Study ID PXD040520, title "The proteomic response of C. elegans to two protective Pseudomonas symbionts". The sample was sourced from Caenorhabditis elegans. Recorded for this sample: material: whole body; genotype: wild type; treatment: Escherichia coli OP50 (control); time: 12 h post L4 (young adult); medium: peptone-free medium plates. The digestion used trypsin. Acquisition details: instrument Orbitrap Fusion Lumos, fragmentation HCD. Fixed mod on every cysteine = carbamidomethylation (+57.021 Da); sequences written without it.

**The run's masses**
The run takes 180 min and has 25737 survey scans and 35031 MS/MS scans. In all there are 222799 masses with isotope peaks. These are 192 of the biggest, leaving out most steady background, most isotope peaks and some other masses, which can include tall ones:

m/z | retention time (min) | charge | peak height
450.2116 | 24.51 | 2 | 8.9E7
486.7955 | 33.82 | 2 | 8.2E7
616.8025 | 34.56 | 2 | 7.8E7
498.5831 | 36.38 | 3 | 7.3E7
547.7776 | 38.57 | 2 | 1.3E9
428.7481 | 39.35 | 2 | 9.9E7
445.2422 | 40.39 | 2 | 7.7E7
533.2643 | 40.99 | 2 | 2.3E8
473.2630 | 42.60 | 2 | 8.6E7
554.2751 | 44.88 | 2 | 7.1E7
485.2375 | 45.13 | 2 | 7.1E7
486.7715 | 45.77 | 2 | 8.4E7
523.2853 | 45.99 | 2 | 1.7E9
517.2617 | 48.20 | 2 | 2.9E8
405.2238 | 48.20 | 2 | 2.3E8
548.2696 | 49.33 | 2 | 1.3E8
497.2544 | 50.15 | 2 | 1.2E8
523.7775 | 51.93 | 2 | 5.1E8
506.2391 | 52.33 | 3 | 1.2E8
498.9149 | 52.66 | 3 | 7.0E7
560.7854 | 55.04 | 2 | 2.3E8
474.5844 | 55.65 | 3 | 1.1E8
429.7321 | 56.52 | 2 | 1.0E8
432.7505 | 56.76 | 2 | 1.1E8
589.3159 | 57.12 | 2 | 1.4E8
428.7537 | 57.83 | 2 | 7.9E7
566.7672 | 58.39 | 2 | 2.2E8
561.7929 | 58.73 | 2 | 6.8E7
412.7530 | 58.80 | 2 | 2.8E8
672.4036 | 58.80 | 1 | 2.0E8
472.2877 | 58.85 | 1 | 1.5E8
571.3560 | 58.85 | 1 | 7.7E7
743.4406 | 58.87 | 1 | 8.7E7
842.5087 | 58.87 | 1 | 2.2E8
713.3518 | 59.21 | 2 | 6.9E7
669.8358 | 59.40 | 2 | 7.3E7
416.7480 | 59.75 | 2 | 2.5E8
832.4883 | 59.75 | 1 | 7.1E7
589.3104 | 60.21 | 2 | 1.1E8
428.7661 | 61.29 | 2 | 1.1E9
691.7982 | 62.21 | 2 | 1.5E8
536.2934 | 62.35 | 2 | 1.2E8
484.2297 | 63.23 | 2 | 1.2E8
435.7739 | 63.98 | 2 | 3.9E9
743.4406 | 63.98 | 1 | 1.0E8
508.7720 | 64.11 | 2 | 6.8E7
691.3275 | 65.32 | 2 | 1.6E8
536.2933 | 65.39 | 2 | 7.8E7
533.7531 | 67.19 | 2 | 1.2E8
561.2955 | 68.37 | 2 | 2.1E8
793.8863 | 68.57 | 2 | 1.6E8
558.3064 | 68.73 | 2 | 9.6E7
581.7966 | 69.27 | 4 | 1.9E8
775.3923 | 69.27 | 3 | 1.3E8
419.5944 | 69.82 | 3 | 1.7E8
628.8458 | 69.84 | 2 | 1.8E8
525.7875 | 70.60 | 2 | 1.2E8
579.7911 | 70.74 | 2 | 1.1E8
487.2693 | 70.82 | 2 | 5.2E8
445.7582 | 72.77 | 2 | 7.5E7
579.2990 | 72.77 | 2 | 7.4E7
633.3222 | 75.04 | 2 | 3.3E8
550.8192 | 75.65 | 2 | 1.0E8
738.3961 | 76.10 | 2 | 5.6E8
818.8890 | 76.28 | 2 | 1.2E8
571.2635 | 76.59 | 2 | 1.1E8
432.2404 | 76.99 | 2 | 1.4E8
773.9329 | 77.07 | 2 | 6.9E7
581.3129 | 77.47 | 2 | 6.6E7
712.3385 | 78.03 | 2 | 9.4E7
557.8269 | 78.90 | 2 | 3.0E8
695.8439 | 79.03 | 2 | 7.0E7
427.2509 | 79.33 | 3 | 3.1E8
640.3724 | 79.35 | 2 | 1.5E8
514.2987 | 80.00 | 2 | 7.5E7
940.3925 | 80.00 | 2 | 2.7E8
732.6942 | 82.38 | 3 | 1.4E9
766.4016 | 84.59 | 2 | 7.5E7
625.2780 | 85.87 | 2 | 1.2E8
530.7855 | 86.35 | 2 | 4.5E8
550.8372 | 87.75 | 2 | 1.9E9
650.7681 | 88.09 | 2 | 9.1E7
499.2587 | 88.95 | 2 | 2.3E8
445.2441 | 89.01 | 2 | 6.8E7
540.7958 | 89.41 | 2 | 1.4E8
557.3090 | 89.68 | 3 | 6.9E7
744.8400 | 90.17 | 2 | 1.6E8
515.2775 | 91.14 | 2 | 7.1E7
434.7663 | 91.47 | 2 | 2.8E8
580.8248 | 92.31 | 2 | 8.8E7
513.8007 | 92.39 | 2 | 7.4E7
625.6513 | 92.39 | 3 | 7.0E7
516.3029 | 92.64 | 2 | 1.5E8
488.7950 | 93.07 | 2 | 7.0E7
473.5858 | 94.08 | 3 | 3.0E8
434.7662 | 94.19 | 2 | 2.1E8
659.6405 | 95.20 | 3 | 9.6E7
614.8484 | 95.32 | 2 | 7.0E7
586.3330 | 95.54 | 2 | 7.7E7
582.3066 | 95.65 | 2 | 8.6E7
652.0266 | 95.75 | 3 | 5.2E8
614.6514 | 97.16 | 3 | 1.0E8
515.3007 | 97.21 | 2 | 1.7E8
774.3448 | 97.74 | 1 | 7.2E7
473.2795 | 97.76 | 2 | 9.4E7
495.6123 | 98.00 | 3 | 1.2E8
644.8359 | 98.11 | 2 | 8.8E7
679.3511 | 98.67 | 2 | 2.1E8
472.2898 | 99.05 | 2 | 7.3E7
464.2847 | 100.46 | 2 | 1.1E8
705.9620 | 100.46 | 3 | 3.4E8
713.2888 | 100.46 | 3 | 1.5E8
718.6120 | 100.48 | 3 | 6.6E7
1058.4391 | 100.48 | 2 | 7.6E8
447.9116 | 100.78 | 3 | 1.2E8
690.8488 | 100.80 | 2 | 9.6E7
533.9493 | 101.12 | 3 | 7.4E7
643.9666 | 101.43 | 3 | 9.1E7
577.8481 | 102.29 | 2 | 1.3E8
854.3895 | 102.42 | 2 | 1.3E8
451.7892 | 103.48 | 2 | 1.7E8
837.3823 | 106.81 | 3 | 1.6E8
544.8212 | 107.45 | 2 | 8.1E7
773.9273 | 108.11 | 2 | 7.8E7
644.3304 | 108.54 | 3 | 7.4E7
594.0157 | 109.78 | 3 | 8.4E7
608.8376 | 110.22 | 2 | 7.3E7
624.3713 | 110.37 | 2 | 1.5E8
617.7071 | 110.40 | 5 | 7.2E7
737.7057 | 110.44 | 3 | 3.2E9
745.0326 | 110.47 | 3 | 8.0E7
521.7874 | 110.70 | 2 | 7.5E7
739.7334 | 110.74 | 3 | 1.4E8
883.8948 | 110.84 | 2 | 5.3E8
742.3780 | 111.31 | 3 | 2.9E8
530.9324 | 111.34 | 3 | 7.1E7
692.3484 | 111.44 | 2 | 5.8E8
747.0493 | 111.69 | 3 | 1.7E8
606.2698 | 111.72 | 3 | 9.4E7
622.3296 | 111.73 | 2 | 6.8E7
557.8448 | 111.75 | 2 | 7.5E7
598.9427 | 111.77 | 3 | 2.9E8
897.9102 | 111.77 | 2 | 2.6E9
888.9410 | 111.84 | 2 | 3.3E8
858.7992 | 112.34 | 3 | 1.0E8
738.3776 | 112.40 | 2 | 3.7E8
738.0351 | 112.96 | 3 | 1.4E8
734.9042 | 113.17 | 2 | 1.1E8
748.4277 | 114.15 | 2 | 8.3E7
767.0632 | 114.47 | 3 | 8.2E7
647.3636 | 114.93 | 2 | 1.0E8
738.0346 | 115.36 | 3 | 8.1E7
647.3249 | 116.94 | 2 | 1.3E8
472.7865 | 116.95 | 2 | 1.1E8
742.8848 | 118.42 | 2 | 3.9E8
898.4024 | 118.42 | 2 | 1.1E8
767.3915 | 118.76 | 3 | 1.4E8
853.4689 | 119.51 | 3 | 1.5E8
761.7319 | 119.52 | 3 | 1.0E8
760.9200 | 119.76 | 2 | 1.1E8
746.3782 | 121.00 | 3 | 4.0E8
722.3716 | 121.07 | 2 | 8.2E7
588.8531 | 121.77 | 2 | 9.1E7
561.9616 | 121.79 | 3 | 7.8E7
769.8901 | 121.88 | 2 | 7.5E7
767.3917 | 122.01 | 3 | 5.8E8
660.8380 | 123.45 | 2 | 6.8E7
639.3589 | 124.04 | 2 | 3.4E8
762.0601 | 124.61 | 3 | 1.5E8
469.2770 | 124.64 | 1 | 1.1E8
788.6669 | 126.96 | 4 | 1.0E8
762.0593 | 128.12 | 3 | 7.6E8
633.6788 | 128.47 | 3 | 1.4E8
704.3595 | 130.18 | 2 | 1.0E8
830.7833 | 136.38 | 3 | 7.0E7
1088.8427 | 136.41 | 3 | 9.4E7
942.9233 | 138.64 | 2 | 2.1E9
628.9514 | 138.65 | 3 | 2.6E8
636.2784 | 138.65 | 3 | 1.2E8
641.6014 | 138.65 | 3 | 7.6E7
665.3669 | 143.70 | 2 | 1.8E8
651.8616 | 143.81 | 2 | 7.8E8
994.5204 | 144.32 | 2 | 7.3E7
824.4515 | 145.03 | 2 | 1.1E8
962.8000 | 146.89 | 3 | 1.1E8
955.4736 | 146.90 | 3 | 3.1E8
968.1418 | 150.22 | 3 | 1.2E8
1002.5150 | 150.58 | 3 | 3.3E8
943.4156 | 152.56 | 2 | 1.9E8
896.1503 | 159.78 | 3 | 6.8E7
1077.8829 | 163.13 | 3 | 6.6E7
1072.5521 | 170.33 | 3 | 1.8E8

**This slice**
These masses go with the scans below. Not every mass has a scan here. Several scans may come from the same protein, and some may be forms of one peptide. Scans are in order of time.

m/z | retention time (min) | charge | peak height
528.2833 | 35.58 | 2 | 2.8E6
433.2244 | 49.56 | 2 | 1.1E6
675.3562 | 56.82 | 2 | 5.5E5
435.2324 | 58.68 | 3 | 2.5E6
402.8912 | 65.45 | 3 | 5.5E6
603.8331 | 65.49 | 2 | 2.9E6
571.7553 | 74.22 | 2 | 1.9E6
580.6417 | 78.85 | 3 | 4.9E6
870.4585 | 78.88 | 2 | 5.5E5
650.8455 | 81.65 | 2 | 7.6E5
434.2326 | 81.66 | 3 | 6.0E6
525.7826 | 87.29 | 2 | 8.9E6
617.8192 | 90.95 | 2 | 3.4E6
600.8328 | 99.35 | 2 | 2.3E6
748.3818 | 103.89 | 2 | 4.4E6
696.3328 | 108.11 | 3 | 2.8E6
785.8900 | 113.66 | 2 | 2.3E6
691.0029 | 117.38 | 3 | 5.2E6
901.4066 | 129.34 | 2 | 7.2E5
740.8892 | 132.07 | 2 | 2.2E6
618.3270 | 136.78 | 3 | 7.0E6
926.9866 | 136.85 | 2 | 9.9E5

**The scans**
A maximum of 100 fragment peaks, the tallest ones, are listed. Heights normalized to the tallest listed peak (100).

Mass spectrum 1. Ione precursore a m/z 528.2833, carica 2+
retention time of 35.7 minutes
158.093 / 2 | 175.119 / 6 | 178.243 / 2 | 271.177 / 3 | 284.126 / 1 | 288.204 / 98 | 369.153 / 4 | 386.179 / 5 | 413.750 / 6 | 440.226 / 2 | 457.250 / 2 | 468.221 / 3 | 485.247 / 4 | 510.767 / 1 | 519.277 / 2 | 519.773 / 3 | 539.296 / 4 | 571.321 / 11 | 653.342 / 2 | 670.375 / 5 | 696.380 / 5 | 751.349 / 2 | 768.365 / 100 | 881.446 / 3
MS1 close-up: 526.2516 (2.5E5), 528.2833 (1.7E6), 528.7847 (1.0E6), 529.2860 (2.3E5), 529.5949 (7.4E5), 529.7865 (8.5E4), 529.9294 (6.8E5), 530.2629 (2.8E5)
Putative peptide: GGDRVPADLR
Certainty: very high, 99%
Alternative assignments: none found
Protein: Sodium/potassium-transporting ATPase subunit alpha (eat-6, P90735)
Fragment matches: {"158.09": "y(1)-NH3+", "175.12": "y(1)+", "271.18": "y(2)-NH3+", "284.13": "PAD internal", "288.20": "y(2)+", "369.15": "b(4)-NH3+", "386.18": "b(4)+", "413.75": "y(7)++", "457.25": "a(5)+", "468.22": "b(5)-NH3+", "485.25": "b(5)+", "519.28": "p-H2O++", "519.77": "p-NH3++", "571.32": "y(5)+", "653.34": "b(7)+", "768.37": "b(8)+", "881.45": "b(9)+"}

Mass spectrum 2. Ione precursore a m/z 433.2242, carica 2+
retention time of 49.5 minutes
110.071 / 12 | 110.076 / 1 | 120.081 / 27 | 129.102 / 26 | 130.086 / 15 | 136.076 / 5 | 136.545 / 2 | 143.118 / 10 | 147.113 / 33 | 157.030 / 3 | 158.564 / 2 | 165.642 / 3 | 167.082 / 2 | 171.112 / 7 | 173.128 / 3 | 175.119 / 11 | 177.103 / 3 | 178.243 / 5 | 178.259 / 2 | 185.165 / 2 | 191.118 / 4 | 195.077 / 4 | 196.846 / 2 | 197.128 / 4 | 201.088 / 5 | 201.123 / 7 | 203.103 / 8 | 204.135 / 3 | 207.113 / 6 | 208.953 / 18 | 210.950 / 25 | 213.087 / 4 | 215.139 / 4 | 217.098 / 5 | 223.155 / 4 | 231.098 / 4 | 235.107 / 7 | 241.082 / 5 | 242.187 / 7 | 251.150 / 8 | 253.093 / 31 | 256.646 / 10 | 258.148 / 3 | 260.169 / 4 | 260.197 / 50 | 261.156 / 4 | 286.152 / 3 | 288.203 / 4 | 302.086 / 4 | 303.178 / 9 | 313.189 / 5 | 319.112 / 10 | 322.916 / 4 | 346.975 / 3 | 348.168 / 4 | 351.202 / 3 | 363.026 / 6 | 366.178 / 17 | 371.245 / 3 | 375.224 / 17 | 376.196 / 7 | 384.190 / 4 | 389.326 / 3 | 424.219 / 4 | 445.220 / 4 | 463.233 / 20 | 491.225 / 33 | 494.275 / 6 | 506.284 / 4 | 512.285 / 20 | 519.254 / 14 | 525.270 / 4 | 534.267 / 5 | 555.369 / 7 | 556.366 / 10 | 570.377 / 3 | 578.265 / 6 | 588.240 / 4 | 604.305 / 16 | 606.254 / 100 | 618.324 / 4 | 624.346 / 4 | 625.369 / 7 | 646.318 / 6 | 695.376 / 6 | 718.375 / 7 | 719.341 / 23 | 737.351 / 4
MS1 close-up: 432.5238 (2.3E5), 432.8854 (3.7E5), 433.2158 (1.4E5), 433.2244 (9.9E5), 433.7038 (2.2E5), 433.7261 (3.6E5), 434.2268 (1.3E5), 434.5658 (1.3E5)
Putative peptide: [Gln->pyro-Glu]-QELHDLK
Certainty: very high, 98%
Alternative assignments: none found
Protein: Sodium/potassium-transporting ATPase subunit alpha (eat-6, P90735)
Fragment matches: {"110.07": "immonium H", "129.10": "y(1)-H2O+", "130.09": "y(1)-NH3+", "147.11": "y(1)+", "213.09": "a(2)+", "223.16": "LH-CO internal", "241.08": "b(2)+", "242.19": "y(2)-H2O+", "251.15": "LH internal", "253.09": "HD internal", "256.65": "y(4)++", "260.20": "y(2)+", "313.19": "y(5)++", "366.18": "LHD internal", "375.22": "y(3)+", "424.22": "p-H2O++", "463.23": "a(4)+", "491.23": "b(4)+", "494.28": "y(4)-H2O+", "512.29": "y(4)+", "588.24": "b(5)-H2O+", "606.25": "b(5)+", "625.37": "y(5)+", "719.34": "b(6)+"}

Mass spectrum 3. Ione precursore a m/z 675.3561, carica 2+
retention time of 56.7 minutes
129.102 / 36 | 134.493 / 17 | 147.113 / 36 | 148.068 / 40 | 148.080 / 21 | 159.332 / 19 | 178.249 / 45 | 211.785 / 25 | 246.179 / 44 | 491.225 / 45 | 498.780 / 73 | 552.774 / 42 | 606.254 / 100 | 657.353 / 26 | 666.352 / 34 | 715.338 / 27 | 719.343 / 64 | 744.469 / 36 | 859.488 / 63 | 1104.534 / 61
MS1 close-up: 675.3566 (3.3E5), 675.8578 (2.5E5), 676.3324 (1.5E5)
Against scan 2, the neutral mass is about 484.26 Da heavier. Shared peaks include scan 2's b(4)+, b(5)+, b(6)+ and y(1)+. Moved by the same mass, divided by the ion's charge: that scan's y(2)+ to 744.47 (y(6)+ here), y(3)+ to 859.49 (y(7)+ here), y(4)++ to 498.78 (y(8)++ here).
Putative peptide: [Gln->pyro-Glu]-QELHDLKQEVK
Certainty: very high, 99%
Alternative assignments: none found
Protein: Sodium/potassium-transporting ATPase subunit alpha (eat-6, P90735)
Fragment matches: {"129.10": "y(1)-H2O+", "147.11": "y(1)+", "246.18": "y(2)+", "491.23": "b(4)+", "498.78": "y(8)++", "552.77": "b(9)++", "606.25": "b(5)+", "666.35": "p-H2O++", "719.34": "b(6)+", "744.47": "y(6)+", "859.49": "y(7)+", "1104.53": "b(9)+"}

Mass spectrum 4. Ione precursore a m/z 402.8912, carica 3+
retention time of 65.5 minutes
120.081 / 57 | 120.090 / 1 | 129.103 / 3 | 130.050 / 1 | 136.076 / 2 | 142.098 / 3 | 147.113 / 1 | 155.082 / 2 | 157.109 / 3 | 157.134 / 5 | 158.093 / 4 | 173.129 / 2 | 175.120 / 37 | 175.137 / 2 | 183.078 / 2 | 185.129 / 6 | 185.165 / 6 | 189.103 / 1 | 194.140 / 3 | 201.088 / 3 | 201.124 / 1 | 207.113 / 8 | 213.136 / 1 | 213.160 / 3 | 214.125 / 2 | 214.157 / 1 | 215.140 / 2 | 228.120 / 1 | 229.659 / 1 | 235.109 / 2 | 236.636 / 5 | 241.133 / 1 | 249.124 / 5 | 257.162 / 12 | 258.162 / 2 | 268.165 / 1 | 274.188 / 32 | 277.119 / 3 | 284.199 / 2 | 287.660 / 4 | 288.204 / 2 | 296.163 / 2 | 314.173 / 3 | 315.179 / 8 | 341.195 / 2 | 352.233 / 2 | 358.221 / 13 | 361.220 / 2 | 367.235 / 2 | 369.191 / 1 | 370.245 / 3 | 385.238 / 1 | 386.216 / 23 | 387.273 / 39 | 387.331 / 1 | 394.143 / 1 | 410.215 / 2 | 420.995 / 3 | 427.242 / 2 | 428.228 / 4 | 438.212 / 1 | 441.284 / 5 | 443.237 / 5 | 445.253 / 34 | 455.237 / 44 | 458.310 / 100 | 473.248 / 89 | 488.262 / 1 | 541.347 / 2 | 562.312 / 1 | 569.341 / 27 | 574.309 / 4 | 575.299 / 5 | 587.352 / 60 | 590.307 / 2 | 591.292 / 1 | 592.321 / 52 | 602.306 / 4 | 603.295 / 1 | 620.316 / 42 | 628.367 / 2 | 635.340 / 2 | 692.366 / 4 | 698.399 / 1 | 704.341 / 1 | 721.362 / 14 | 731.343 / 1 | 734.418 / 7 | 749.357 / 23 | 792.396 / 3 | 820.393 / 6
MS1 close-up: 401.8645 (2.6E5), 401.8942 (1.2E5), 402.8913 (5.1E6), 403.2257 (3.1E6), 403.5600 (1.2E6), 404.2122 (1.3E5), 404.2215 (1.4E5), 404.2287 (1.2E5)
Putative peptide: RTGASFEALVR
Certainty: very high, 99%
Alternative assignments: none found
Protein: Sodium/potassium-transporting ATPase subunit alpha (eat-6, P90735)
Fragment matches: {"120.08": "immonium F", "157.11": "y(1)-H2O+", "157.13": "AL-CO internal", "158.09": "b(3)++", "175.12": "y(1)+", "183.08": "EA-H2O internal", "185.13": "AL internal", "185.17": "LV-CO internal", "194.14": "y(3)++", "201.09": "EA internal", "207.11": "SF-CO internal", "213.16": "LV internal", "228.12": "b(5)-H2O++", "229.66": "y(4)++", "235.11": "SF internal", "241.13": "b(2)-NH3+", "249.12": "FE-CO internal", "257.16": "y(2)-NH3+", "274.19": "y(2)+", "277.12": "FE internal", "284.20": "ALV internal", "296.16": "EAL-H2O internal", "314.17": "EAL internal", "315.18": "b(3)+", "358.22": "a(4)+", "369.19": "b(4)-NH3+", "370.25": "y(3)-NH3+", "386.22": "b(4)+", "387.27": "y(3)+", "441.28": "y(4)-NH3+", "445.25": "a(5)+", "455.24": "b(5)-H2O+", "458.31": "y(4)+", "473.25": "b(5)+", "569.34": "y(5)-H2O+", "587.35": "y(5)+", "592.32": "a(6)+", "602.31": "b(6)-H2O+", "603.30": "b(6)-NH3+", "620.32": "b(6)+", "721.36": "a(7)+", "731.34": "b(7)-H2O+", "734.42": "y(6)+", "749.36": "b(7)+", "820.39": "b(8)+"}

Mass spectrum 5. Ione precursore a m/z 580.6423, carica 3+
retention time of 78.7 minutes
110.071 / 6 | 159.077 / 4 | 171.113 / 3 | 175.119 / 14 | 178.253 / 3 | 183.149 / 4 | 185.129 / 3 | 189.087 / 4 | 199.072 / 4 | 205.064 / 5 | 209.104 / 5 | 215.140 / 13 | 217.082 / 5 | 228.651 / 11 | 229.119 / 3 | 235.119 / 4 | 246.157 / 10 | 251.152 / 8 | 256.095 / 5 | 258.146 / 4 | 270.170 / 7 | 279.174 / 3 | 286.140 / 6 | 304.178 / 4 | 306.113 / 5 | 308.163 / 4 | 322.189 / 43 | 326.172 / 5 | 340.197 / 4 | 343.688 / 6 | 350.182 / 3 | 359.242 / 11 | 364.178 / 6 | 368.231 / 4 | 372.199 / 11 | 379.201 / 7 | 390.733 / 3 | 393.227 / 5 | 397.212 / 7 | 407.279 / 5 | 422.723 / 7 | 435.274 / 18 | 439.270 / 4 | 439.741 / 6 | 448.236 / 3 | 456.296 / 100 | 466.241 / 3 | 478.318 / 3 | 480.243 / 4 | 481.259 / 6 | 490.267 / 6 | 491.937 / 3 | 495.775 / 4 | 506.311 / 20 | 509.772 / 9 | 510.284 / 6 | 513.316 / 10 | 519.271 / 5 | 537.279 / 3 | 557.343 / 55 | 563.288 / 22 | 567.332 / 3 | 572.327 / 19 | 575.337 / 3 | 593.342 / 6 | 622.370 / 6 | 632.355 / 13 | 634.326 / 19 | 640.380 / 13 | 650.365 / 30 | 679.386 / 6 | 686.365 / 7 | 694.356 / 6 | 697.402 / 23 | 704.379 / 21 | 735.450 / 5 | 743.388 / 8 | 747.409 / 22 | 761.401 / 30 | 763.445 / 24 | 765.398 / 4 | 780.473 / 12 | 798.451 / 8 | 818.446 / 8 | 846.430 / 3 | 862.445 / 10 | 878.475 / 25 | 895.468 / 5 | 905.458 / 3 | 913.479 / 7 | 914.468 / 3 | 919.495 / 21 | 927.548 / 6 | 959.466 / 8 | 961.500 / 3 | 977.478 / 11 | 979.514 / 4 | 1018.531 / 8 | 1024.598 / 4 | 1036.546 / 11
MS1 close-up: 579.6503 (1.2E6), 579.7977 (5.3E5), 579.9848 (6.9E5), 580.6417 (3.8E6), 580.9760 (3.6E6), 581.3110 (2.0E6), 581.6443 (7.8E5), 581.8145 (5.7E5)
Putative peptide: IAHLASGLDTGM[Oxidation]TPIAR
Certainty: very high, 99%
Alternative assignments: none found
Protein: Sodium/potassium-transporting ATPase subunit alpha (eat-6, P90735)
Fragment matches: {"110.07": "immonium H", "159.08": "AS internal", "171.11": "GL internal", "175.12": "y(1)+", "185.13": "b(2)+", "189.09": "DT-CO internal", "199.07": "DT-H2O internal", "205.06": "GM[Oxidation] internal", "209.10": "AH internal", "217.08": "DT internal", "228.65": "y(4)++", "229.12": "LD internal", "246.16": "y(2)+", "251.15": "HL internal", "258.15": "SGL internal", "270.17": "y(5)-H2O++", "279.17": "y(5)++", "286.14": "GLD internal", "304.18": "b(3)-H2O+", "306.11": "TGM[Oxidation] internal", "322.19": "b(3)+", "343.69": "y(6)-H2O++", "359.24": "y(3)+", "372.20": "y(7)-H2O++", "393.23": "AHLA internal", "407.28": "a(4)+", "422.72": "y(8)-H2O++", "435.27": "b(4)+", "439.27": "y(4)-NH3+", "439.74": "b(9)++", "456.30": "y(4)+", "478.32": "a(5)+", "481.26": "b(10)-H2O++", "490.27": "b(10)++", "506.31": "b(5)+", "509.77": "b(11)-H2O++", "519.27": "y(15)+++", "557.34": "y(5)+", "575.34": "b(6)-H2O+", "593.34": "b(6)+", "622.37": "a(7)+", "632.36": "b(7)-H2O+", "640.38": "y(6)-CH4SO+", "650.37": "b(7)+", "686.37": "y(6)-H2O+", "697.40": "y(7)-CH4SO+", "704.38": "y(6)+", "735.45": "a(8)+", "743.39": "y(7)-H2O+", "761.40": "y(7)+", "763.45": "b(8)+", "798.45": "y(8)-CH4SO+", "862.45": "y(8)+", "878.48": "b(9)+", "913.48": "y(9)-CH4SO+", "959.47": "y(9)-H2O+", "977.48": "y(9)+", "1018.53": "b(11)-H2O+", "1036.55": "b(11)+"}

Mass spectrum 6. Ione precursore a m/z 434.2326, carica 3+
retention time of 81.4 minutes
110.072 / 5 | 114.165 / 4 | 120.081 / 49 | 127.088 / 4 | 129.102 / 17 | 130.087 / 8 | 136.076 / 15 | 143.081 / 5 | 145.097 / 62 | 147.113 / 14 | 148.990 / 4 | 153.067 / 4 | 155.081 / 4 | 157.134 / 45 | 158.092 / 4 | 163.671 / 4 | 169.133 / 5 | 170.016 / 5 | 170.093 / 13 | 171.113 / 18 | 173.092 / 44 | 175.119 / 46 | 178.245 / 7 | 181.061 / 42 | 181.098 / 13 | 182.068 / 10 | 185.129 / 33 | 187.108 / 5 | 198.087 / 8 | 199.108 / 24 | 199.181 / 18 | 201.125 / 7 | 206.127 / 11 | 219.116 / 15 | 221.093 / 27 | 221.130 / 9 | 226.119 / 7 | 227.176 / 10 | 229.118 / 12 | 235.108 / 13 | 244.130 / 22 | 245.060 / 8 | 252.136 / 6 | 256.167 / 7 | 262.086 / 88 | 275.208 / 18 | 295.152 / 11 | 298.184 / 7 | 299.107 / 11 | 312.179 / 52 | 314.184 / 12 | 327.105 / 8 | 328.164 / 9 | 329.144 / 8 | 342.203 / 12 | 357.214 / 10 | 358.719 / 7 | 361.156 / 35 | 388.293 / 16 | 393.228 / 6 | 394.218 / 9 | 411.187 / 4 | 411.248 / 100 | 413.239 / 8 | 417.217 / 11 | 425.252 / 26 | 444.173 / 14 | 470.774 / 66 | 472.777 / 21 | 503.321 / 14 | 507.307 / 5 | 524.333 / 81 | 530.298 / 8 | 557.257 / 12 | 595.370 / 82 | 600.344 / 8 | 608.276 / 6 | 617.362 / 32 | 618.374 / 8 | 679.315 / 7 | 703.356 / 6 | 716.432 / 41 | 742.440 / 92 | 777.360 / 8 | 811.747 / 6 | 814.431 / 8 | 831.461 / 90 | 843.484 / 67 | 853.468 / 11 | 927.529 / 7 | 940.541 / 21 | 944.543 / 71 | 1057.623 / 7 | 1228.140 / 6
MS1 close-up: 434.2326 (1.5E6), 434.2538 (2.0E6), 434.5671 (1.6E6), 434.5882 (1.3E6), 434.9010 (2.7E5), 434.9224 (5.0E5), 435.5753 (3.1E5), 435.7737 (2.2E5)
Putative peptide: NM[Oxidation]VPTFALVHR
Certainty: very high, 99%
Alternative assignments: none found
Protein: Sodium/potassium-transporting ATPase subunit alpha (eat-6, P90735)
Fragment matches: {"110.07": "immonium H", "120.08": "immonium F", "157.13": "AL-CO internal", "158.09": "y(1)-NH3+", "171.11": "PT-CO internal", "175.12": "y(1)+", "181.10": "PT-H2O internal", "185.13": "AL internal", "198.09": "b(2)-CH4SO+", "199.11": "PT internal", "206.13": "y(3)++", "219.12": "FA internal", "245.06": "b(2)-NH3+", "262.09": "b(2)+", "295.15": "y(2)-NH3+", "312.18": "y(2)+", "314.18": "y(8)+++", "361.16": "b(3)+", "394.22": "y(3)-NH3+", "411.25": "y(3)+", "413.24": "y(7)-H2O++", "417.22": "PTFA internal", "470.77": "y(8)++", "507.31": "y(4)-NH3+", "524.33": "y(4)+", "530.30": "PTFAL internal", "595.37": "y(5)+", "742.44": "y(6)+", "777.36": "b(7)+", "843.48": "y(7)+", "940.54": "y(8)+"}
Probably mixed in: TAALLDVNDLKK [z=3] - y(1)+ 147.11, b(2)+ 173.09, b(3)+ 244.13, y(2)+ 275.21, b(4)+ 357.21, y(3)+ 388.29, y(4)+ 503.32, y(5)+ 617.36, y(6)+ 716.43, y(7)+ 831.46, y(8)+ 944.54, y(9)+ 1057.62

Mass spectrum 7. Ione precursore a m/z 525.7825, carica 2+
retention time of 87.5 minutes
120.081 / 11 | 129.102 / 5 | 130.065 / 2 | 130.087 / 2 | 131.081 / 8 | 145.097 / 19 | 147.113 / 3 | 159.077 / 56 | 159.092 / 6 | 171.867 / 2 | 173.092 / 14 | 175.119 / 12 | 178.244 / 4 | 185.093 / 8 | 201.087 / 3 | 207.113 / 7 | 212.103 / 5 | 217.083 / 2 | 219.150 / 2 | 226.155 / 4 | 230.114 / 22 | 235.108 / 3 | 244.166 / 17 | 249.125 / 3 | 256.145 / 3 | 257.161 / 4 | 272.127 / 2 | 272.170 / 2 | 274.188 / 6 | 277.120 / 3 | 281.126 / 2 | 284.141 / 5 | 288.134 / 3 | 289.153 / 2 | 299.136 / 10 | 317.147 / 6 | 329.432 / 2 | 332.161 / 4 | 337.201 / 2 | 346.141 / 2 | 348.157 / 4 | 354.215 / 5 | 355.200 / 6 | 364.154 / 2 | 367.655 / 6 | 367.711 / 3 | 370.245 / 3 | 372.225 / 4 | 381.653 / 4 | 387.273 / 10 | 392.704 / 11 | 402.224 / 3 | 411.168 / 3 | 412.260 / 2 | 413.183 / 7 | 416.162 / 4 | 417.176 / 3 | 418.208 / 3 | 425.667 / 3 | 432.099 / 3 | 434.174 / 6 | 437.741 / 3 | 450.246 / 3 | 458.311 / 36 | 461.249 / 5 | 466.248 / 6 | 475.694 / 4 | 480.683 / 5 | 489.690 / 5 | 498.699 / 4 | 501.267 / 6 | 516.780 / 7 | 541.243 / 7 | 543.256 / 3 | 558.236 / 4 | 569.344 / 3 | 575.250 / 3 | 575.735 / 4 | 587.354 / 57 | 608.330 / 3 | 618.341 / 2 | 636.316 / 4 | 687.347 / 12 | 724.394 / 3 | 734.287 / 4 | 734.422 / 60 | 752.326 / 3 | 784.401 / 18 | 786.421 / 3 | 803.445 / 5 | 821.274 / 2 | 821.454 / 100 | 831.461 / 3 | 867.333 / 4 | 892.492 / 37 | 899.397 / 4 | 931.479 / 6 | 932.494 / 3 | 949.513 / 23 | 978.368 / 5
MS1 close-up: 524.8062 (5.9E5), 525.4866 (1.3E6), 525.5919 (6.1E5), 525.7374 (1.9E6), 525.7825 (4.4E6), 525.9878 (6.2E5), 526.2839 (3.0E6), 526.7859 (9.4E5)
Against scan 4, the neutral mass is about 156.10 Da lighter. Shared peaks include that scan's y(1)+, y(2)+, y(3)+, y(4)+, y(5)+ and y(6)+. Shifted by that mass: scan 4's b(3)+ to 159.08 (b(2)+ here), b(4)+ to 230.11 (b(3)+ here), b(5)+ to 317.15 (b(4)+ here).
Putative peptide: TGASFEALVR
Certainty: very high, 99%
Alternative assignments: none found
Protein: Sodium/potassium-transporting ATPase subunit alpha (eat-6, P90735)
Fragment matches: {"120.08": "immonium F", "131.08": "a(2)+", "159.08": "b(2)+", "173.09": "EA-CO internal", "175.12": "y(1)+", "201.09": "EA internal", "207.11": "SF-CO internal", "212.10": "b(3)-H2O+", "230.11": "b(3)+", "235.11": "SF internal", "249.13": "FE-CO internal", "257.16": "y(2)-NH3+", "274.19": "y(2)+", "277.12": "FE internal", "289.15": "a(4)+", "299.14": "b(4)-H2O+", "317.15": "b(4)+", "346.14": "SFE-H2O internal", "348.16": "FEA internal", "364.15": "SFE internal", "367.71": "y(6)++", "370.25": "y(3)-NH3+", "387.27": "y(3)+", "402.22": "y(7)-H2O++", "437.74": "y(8)-H2O++", "458.31": "y(4)+", "516.78": "p-H2O++", "569.34": "y(5)-H2O+", "575.25": "b(6)-H2O+", "587.35": "y(5)+", "734.42": "y(6)+", "803.45": "y(7)-H2O+", "821.45": "y(7)+", "892.49": "y(8)+", "932.49": "y(9)-NH3+", "949.51": "y(9)+"}

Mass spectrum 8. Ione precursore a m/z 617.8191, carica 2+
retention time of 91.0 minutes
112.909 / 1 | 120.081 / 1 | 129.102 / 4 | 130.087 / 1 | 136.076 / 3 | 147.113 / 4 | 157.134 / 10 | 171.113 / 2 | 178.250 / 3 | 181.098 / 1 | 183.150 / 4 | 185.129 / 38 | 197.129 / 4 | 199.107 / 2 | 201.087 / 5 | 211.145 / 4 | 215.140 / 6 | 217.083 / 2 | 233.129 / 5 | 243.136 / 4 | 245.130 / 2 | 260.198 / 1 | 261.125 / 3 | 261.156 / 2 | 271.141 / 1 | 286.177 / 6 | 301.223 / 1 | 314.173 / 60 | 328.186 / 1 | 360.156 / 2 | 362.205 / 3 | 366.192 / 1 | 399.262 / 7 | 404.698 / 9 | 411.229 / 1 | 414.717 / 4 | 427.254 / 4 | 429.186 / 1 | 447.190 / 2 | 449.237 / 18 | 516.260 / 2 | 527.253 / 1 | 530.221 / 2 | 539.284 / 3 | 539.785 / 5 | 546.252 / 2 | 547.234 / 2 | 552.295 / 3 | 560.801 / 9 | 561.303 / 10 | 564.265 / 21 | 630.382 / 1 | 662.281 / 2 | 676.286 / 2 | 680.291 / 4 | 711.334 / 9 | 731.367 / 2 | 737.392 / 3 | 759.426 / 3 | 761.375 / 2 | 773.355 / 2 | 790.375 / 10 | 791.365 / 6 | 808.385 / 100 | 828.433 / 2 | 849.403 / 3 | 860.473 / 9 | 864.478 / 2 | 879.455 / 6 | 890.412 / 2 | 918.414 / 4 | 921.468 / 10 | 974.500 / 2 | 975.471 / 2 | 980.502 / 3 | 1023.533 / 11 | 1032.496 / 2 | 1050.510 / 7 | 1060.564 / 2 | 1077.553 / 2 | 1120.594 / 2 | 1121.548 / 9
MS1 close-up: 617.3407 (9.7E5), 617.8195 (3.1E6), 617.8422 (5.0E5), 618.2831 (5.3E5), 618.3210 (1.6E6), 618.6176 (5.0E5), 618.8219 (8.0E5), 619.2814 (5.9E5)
Putative peptide: IAEIPFN[Deamidated]STNK
Certainty: very high, 99%
Alternative assignments: none found
Protein: Sodium/potassium-transporting ATPase subunit alpha (eat-6, P90735)
Fragment matches: {"120.08": "immonium F", "129.10": "y(1)-H2O+", "130.09": "y(1)-NH3+", "147.11": "y(1)+", "157.13": "a(2)+", "183.15": "IP-CO internal", "185.13": "b(2)+", "201.09": "AE internal", "211.15": "IP internal", "215.14": "EI-CO internal", "243.14": "EI internal", "245.13": "PF internal", "261.16": "y(2)+", "286.18": "a(3)+", "314.17": "b(3)+", "360.16": "PFN[Deamidated] internal", "362.21": "y(3)+", "399.26": "a(4)+", "404.70": "y(7)++", "427.25": "b(4)+", "447.19": "PFN[Deamidated]S internal", "449.24": "y(4)+", "546.25": "y(5)-H2O+", "547.23": "y(5)-NH3+", "564.27": "y(5)+", "662.28": "PFN[Deamidated]STN internal", "711.33": "y(6)+", "790.38": "y(7)-H2O+", "791.37": "y(7)-NH3+", "808.39": "y(7)+", "921.47": "y(8)+", "974.50": "b(9)+", "1032.50": "y(9)-H2O+", "1050.51": "y(9)+", "1121.55": "y(10)+"}

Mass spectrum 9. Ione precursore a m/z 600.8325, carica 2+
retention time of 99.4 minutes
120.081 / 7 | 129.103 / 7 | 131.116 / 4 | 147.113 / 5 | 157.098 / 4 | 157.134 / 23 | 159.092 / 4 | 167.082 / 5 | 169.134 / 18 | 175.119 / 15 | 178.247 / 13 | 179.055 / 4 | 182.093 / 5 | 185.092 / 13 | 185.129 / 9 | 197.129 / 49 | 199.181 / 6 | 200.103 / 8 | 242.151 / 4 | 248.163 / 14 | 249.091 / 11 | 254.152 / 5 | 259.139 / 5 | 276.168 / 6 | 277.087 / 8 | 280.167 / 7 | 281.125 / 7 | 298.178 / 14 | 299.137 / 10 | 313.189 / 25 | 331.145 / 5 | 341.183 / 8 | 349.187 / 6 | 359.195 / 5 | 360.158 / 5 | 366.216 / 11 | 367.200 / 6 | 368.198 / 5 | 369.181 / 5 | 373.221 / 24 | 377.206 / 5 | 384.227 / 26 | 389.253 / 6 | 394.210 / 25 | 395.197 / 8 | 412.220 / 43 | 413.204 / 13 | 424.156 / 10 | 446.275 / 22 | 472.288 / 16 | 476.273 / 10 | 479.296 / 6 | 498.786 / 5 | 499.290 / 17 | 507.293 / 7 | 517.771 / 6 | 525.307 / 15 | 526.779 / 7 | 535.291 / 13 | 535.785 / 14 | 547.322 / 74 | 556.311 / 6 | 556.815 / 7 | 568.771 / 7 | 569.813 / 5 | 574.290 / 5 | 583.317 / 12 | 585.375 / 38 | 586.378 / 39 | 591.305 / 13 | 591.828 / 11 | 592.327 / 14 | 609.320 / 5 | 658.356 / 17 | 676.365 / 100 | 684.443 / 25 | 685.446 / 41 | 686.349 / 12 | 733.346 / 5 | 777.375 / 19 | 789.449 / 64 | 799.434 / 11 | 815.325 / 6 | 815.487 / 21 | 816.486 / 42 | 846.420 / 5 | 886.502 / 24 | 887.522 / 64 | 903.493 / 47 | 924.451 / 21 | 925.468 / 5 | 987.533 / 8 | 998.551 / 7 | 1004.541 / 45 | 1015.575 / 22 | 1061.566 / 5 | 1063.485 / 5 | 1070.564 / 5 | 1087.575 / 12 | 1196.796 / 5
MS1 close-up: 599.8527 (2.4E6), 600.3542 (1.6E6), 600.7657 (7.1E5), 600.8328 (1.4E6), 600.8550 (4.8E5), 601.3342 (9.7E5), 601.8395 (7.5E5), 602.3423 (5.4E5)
Putative peptide: [Delta:H(2)C(2)]-LGTNLETGLTR
Certainty: high, 85%
Alternative assignments: none found
Protein: Sodium/potassium-transporting ATPase subunit alpha (eat-6, P90735)
Fragment matches: {"169.13": "a(2)+", "175.12": "y(1)+", "197.13": "b(2)+", "259.14": "y(2)-NH3+", "276.17": "y(2)+", "280.17": "b(3)-H2O+", "298.18": "b(3)+", "384.23": "a(4)+", "389.25": "y(3)+", "394.21": "b(4)-H2O+", "395.20": "b(4)-NH3+", "412.22": "b(4)+", "446.28": "y(4)+", "507.29": "b(5)-H2O+", "525.31": "b(5)+", "547.32": "y(5)+", "591.83": "p-H2O++", "592.33": "p-NH3++", "658.36": "y(6)-H2O+", "676.37": "y(6)+", "789.45": "y(7)+", "903.49": "y(8)+", "1004.54": "y(9)+", "1061.57": "y(10)+"}

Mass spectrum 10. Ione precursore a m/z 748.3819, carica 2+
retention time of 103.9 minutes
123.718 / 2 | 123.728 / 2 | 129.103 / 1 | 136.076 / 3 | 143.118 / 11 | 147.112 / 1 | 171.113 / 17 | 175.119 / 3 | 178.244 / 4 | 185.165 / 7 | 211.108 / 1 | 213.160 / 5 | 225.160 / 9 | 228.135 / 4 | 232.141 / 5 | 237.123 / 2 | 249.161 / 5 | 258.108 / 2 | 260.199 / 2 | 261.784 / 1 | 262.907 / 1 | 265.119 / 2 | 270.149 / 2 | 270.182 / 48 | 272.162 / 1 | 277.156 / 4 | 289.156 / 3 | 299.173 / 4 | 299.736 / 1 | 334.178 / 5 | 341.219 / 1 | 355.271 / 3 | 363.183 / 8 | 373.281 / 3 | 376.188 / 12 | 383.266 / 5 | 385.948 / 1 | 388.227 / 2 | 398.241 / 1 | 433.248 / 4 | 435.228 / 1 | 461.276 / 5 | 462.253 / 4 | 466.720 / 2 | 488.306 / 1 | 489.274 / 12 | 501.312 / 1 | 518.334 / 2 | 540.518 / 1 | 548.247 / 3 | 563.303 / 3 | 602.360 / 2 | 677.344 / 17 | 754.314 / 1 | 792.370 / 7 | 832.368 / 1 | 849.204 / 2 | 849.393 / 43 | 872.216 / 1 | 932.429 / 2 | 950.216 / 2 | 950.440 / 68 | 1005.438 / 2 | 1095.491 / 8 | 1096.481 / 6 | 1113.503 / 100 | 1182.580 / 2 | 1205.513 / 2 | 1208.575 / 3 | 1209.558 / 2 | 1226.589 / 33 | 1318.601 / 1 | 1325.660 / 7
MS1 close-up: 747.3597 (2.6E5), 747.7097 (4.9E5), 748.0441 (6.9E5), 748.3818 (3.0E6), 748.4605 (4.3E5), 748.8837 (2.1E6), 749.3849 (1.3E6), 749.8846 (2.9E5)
Putative peptide: GIVIYTGDNTVMGR
Certainty: very high, 99%
Alternative assignments: none found
Protein: Sodium/potassium-transporting ATPase subunit alpha (eat-6, P90735)
Fragment matches: {"136.08": "immonium Y", "143.12": "a(2)+", "171.11": "b(2)+", "175.12": "y(1)+", "185.17": "IV-CO internal", "213.16": "IV internal", "232.14": "y(2)+", "237.12": "YT-CO internal", "249.16": "IY-CO internal", "265.12": "YT internal", "270.18": "b(3)+", "277.16": "IY internal", "355.27": "a(4)+", "363.18": "y(3)+", "383.27": "b(4)+", "435.23": "IYTG internal", "462.25": "y(4)+", "466.72": "y(9)-H2O++", "548.25": "y(10)-H2O++", "563.30": "y(5)+", "677.34": "y(6)+", "792.37": "y(7)+", "832.37": "y(8)-NH3+", "849.39": "y(8)+", "932.43": "y(9)-H2O+", "950.44": "y(9)+", "1095.49": "y(10)-H2O+", "1096.48": "y(10)-NH3+", "1113.50": "y(10)+", "1208.58": "y(11)-H2O+", "1209.56": "y(11)-NH3+", "1226.59": "y(11)+", "1325.66": "y(12)+"}

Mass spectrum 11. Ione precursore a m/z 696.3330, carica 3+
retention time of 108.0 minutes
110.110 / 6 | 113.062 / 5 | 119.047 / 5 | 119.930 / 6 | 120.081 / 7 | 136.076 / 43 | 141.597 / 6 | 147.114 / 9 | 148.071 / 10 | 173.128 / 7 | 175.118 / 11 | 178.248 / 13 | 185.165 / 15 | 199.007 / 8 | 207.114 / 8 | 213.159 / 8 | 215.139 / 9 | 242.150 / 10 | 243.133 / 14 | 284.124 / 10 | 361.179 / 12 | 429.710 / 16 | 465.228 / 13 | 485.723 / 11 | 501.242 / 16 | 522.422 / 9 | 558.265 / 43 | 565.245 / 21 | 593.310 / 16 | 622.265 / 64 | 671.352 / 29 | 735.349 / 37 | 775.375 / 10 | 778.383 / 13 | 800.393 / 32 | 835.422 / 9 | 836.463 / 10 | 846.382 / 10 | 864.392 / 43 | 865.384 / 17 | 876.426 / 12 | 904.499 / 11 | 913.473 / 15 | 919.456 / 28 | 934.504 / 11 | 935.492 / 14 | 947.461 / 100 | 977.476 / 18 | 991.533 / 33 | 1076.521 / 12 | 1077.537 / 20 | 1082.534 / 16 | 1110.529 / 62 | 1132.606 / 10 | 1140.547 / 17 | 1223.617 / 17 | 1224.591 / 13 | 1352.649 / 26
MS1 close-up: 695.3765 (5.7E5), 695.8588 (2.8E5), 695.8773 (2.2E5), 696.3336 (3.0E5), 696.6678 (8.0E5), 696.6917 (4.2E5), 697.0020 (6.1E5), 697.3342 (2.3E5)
Putative peptide: LREDFNTAYLELGGM[Oxidation]GER
Certainty: very high, 99%
Alternative assignments: none found
Protein: Sodium/potassium-transporting ATPase subunit alpha (eat-6, P90735)
Fragment matches: {"120.08": "immonium F", "136.08": "immonium Y", "175.12": "y(1)+", "215.14": "LE-CO internal", "243.13": "LE internal", "361.18": "y(3)+", "429.71": "b(7)-H2O++", "465.23": "b(8)-H2O++", "501.24": "y(5)-CH4SO+", "558.27": "y(6)-CH4SO+", "565.25": "y(5)+", "622.27": "y(6)+", "671.35": "y(7)-CH4SO+", "735.35": "y(7)+", "775.38": "b(6)+", "800.39": "y(8)-CH4SO+", "846.38": "y(8)-H2O+", "864.39": "y(8)+", "876.43": "b(7)+", "913.47": "y(9)-CH4SO+", "947.46": "b(8)+", "977.48": "y(9)+", "1082.53": "a(9)+", "1110.53": "b(9)+", "1140.55": "y(10)+", "1223.62": "b(10)+", "1352.65": "b(11)+"}

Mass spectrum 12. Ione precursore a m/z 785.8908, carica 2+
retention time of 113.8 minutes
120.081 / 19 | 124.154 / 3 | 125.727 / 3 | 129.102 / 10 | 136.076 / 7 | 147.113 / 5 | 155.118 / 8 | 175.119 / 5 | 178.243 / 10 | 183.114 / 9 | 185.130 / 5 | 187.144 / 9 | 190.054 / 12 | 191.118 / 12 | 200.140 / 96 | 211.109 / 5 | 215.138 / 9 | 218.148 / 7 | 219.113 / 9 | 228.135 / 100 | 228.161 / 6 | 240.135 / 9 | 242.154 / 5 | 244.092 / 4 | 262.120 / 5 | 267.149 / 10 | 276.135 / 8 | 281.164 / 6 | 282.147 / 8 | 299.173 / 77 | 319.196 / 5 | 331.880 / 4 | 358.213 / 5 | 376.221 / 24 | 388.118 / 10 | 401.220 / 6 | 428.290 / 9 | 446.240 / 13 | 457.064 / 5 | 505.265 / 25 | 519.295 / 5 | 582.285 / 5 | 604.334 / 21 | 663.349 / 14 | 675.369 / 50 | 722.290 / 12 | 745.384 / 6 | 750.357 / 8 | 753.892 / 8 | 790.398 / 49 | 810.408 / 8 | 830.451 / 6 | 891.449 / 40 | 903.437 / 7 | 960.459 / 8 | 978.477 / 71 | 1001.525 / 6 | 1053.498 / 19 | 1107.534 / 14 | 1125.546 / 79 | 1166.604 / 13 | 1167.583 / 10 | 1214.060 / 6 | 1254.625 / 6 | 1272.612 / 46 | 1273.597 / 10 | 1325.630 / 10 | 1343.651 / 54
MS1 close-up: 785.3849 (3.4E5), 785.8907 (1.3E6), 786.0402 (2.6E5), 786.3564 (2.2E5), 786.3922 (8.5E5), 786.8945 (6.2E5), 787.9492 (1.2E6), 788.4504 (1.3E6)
Putative peptide: NIAFFSTN[Deamidated]AVEGTAK
Certainty: very high, 99%
Alternative assignments: none found
Protein: Sodium/potassium-transporting ATPase subunit alpha (eat-6, P90735)
Fragment matches: {"120.08": "immonium F", "129.10": "y(1)-H2O+", "147.11": "y(1)+", "185.13": "IA internal", "191.12": "AF-CO internal", "200.14": "a(2)+", "211.11": "b(2)-NH3+", "218.15": "y(2)+", "219.11": "AF internal", "228.14": "b(2)+", "281.16": "b(3)-H2O+", "282.15": "b(3)-NH3+", "299.17": "b(3)+", "319.20": "y(3)+", "358.21": "y(4)-H2O+", "376.22": "y(4)+", "446.24": "b(4)+", "505.27": "y(5)+", "604.33": "y(6)+", "675.37": "y(7)+", "790.40": "y(8)+", "891.45": "y(9)+", "960.46": "y(10)-H2O+", "978.48": "y(10)+", "1107.53": "y(11)-H2O+", "1125.55": "y(11)+", "1272.61": "y(12)+", "1325.63": "y(13)-H2O+", "1343.65": "y(13)+"}

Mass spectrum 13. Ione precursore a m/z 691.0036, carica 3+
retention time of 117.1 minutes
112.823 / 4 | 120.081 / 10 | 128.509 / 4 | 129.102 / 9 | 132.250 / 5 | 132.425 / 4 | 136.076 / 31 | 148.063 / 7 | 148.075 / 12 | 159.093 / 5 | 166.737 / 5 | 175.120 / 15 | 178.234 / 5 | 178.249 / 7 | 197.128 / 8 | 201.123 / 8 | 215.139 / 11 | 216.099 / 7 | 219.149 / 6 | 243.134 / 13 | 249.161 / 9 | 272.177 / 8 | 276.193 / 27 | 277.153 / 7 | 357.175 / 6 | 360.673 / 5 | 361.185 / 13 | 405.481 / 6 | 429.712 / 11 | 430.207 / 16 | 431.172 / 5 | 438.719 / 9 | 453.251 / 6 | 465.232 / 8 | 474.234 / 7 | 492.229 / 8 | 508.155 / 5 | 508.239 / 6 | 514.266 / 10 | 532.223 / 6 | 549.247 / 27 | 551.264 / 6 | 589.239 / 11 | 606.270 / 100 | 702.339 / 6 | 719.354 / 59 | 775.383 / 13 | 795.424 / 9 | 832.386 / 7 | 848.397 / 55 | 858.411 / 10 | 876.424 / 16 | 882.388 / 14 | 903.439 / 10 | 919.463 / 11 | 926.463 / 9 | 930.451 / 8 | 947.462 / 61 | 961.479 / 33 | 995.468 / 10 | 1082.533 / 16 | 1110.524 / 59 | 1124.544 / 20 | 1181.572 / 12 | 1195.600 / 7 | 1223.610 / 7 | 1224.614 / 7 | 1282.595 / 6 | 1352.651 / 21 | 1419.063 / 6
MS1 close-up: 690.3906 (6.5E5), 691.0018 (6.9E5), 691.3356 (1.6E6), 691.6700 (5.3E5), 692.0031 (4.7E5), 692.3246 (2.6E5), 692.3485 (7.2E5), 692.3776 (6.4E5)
Against scan 11, the neutral mass is about 15.99 Da lighter. The peaks in common include that scan's b(6)+, b(7)+, b(8)+, b(9)+, b(10)+, b(11)+, y(1)+ and y(3)+. Moved by the same mass: scan 11's y(5)+ to 549.25, y(6)+ to 606.27, y(7)+ to 719.35, y(8)+ to 848.40, y(9)+ to 961.48.
Putative peptide: LREDFNTAYLELGGMGER
Certainty: very high, 99%
Alternative assignments: none found
Protein: Sodium/potassium-transporting ATPase subunit alpha (eat-6, P90735)
Fragment matches: {"120.08": "immonium F", "136.08": "immonium Y", "175.12": "y(1)+", "215.14": "LE-CO internal", "216.10": "NT internal", "243.13": "LE internal", "249.16": "YL-CO internal", "277.15": "YL internal", "361.19": "y(3)+", "429.71": "b(7)-H2O++", "430.21": "b(7)-NH3++", "438.72": "b(7)++", "465.23": "b(8)-H2O++", "474.23": "b(8)++", "492.23": "y(4)+", "514.27": "b(4)+", "532.22": "y(5)-NH3+", "549.25": "y(5)+", "589.24": "y(6)-NH3+", "606.27": "y(6)+", "719.35": "y(7)+", "775.38": "b(6)+", "848.40": "y(8)+", "858.41": "b(7)-H2O+", "876.42": "b(7)+", "919.46": "a(8)+", "947.46": "b(8)+", "961.48": "y(9)+", "1082.53": "a(9)+", "1110.52": "b(9)+", "1124.54": "y(10)+", "1223.61": "b(10)+", "1224.61": "b(10)+ isotope", "1352.65": "b(11)+"}

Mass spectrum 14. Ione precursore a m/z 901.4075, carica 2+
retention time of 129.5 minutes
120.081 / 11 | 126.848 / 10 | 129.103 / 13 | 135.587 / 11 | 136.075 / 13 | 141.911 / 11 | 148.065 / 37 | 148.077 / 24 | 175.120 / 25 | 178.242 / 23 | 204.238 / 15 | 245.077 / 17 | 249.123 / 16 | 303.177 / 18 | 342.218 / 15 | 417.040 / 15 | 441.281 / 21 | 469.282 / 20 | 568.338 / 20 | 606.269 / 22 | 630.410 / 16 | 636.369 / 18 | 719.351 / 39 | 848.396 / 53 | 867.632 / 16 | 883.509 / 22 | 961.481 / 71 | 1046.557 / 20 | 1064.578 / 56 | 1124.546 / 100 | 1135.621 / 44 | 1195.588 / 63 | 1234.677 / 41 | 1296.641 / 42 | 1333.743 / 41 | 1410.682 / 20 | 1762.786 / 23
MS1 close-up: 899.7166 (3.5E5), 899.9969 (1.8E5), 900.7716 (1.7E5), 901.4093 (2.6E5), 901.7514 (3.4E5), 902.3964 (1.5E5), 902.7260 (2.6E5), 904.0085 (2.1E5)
Compared with scan 13, the neutral mass is about 269.19 Da lighter. The peaks in common include scan 13's y(1)+, y(6)+, y(7)+, y(8)+, y(9)+ and y(10)+. Shifted by that mass: scan 13's b(4)+ to 245.08 (b(2)+ here).
Putative peptide: EDFNTAYLELGGMGER
Certainty: very high, 99%
Alternative assignments: none found
Protein: Sodium/potassium-transporting ATPase subunit alpha (eat-6, P90735)
Fragment matches: {"120.08": "immonium F", "136.08": "immonium Y", "175.12": "y(1)+", "245.08": "b(2)+", "606.27": "y(6)+", "719.35": "y(7)+", "848.40": "y(8)+", "961.48": "y(9)+", "1124.55": "y(10)+", "1195.59": "y(11)+", "1296.64": "y(12)+", "1410.68": "y(13)+"}

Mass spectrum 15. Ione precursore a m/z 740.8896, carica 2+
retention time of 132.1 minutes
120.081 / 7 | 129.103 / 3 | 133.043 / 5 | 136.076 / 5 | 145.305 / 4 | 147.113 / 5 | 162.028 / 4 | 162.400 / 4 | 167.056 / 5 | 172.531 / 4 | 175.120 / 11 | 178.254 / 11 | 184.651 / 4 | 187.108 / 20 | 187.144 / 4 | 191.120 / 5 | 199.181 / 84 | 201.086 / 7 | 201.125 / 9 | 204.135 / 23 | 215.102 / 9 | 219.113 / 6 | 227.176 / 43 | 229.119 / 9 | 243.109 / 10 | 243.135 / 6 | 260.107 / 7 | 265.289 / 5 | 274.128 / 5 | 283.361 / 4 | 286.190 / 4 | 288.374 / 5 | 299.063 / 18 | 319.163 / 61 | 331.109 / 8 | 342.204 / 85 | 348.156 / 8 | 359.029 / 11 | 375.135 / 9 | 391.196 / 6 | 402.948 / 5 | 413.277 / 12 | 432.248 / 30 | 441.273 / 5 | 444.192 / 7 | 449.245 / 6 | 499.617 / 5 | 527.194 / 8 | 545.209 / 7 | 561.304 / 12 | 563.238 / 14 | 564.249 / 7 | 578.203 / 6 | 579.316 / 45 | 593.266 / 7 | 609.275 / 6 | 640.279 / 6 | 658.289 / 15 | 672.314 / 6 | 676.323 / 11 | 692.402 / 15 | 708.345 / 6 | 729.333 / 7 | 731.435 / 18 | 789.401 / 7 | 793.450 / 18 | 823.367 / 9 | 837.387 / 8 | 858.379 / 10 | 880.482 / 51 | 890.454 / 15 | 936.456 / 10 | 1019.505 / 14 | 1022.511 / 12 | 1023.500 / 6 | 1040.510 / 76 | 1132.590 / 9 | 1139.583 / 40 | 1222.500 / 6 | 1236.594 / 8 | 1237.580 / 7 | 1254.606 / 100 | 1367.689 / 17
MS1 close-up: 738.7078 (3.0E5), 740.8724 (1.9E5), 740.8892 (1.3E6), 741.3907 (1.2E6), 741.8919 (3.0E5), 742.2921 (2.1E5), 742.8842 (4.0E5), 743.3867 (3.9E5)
Putative peptide: ILDVCSTIFLN[Deamidated]GK
Certainty: very high, 99%
Alternative assignments: none found
Protein: Sodium/potassium-transporting ATPase subunit alpha (eat-6, P90735)
Fragment matches: {"120.08": "immonium F", "129.10": "y(1)-H2O+", "133.04": "immonium C(cam)", "147.11": "y(1)+", "187.11": "y(2)-NH3+", "199.18": "a(2)+", "201.13": "LD-CO internal", "204.14": "y(2)+", "215.10": "DV internal", "227.18": "b(2)+", "229.12": "LD internal", "260.11": "VC internal", "319.16": "y(3)+", "342.20": "b(3)+", "375.14": "DVC internal", "413.28": "a(4)+", "432.25": "y(4)+", "441.27": "b(4)+", "449.25": "STIF internal", "579.32": "y(5)+", "692.40": "y(6)+", "793.45": "y(7)+", "880.48": "y(8)+", "1022.51": "y(9)-H2O+", "1040.51": "y(9)+", "1139.58": "y(10)+", "1236.59": "y(11)-H2O+", "1237.58": "y(11)-NH3+", "1254.61": "y(11)+", "1367.69": "y(12)+"}

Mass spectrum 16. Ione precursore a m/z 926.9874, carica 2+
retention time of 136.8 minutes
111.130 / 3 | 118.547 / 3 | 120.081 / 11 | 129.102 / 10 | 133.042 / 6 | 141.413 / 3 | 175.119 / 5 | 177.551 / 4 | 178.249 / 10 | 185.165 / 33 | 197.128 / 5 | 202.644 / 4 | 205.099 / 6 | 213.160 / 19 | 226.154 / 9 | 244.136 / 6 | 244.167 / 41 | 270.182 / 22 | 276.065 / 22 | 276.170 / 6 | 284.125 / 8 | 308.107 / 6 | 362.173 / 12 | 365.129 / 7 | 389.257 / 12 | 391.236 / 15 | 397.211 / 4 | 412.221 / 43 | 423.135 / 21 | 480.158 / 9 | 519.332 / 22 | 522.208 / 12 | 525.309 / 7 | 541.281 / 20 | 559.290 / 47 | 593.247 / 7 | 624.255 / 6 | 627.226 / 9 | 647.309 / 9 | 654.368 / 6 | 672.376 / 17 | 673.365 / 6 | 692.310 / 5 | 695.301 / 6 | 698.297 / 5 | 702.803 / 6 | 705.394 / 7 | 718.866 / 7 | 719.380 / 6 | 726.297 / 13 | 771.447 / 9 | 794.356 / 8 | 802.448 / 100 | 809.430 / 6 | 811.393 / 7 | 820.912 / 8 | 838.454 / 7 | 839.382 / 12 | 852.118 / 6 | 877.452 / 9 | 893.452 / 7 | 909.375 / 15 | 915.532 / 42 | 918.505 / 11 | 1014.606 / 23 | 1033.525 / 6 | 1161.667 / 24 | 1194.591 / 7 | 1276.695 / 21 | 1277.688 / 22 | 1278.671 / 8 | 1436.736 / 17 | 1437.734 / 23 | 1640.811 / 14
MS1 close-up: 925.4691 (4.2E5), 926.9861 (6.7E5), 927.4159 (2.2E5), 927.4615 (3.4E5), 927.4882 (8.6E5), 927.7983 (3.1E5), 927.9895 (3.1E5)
Putative peptide: VLGFCDFVLPADKFPK
Certainty: very high, 99%
Alternative assignments: none found
Protein: Sodium/potassium-transporting ATPase subunit alpha (eat-6, P90735)
Fragment matches: {"120.08": "immonium F", "129.10": "y(1)-H2O+", "133.04": "immonium C(cam)", "185.17": "a(2)+", "205.10": "GF internal", "213.16": "b(2)+", "226.15": "y(2)-H2O+", "244.17": "y(2)+", "270.18": "b(3)+", "276.07": "CD internal", "276.17": "KF internal", "284.13": "PAD internal", "308.11": "FC internal", "362.17": "DFV internal", "365.13": "GFC internal", "391.24": "y(3)+", "397.21": "LPAD internal", "412.22": "PADK internal", "423.14": "FCD internal", "480.16": "GFCD internal", "519.33": "y(4)+", "559.29": "PADKF internal", "692.31": "b(6)+", "705.39": "y(6)+", "718.87": "y(12)++", "802.45": "y(7)+", "820.91": "y(14)++", "839.38": "b(7)+", "877.45": "y(15)++", "915.53": "y(8)+", "1014.61": "y(9)+", "1033.53": "b(9)-H2O+", "1161.67": "y(10)+", "1276.70": "y(11)+", "1277.69": "y(11)+ isotope", "1436.74": "y(12)+", "1437.73": "y(12)+ isotope", "1640.81": "y(14)+"}

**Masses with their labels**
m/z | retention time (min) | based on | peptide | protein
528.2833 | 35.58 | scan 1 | GGDRVPADLR | eat-6
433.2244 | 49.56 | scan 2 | [Gln->pyro-Glu]-QELHDLK | eat-6
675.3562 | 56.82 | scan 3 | [Gln->pyro-Glu]-QELHDLKQEVK | eat-6
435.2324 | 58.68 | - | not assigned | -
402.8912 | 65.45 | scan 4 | RTGASFEALVR | eat-6
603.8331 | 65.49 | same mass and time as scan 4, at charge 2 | RTGASFEALVR | eat-6
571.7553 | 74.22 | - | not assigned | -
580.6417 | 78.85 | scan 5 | IAHLASGLDTGM[Oxidation]TPIAR | eat-6
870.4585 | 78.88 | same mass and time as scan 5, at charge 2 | IAHLASGLDTGM[Oxidation]TPIAR | eat-6
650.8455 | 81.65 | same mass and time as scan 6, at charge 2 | NM[Oxidation]VPTFALVHR | eat-6
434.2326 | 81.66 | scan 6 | NM[Oxidation]VPTFALVHR | eat-6
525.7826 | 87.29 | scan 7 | TGASFEALVR | eat-6
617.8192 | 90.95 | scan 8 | IAEIPFN[Deamidated]STNK | eat-6
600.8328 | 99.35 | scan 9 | [Delta:H(2)C(2)]-LGTNLETGLTR | eat-6
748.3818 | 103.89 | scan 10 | GIVIYTGDNTVMGR | eat-6
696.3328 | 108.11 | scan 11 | LREDFNTAYLELGGM[Oxidation]GER | eat-6
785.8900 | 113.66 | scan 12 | NIAFFSTN[Deamidated]AVEGTAK | eat-6
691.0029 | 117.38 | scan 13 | LREDFNTAYLELGGMGER | eat-6
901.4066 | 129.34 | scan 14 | EDFNTAYLELGGMGER | eat-6
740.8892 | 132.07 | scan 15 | ILDVCSTIFLN[Deamidated]GK | eat-6
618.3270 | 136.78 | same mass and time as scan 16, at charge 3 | VLGFCDFVLPADKFPK | eat-6
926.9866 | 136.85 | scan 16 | VLGFCDFVLPADKFPK | eat-6

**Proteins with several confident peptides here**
- Scans 1, 2, 3, 4, 5, 6, 7, 8, 9, 10, 11, 12, 13, 14, 15 and 16: 15 peptides of Sodium/potassium-transporting ATPase subunit alpha (eat-6, P90735). These scans cover residues 8-18, 33-43, 141-151, 173-182, 219-264, 390-400, 454-464, 487-499 and 507-540 of its 996 residues.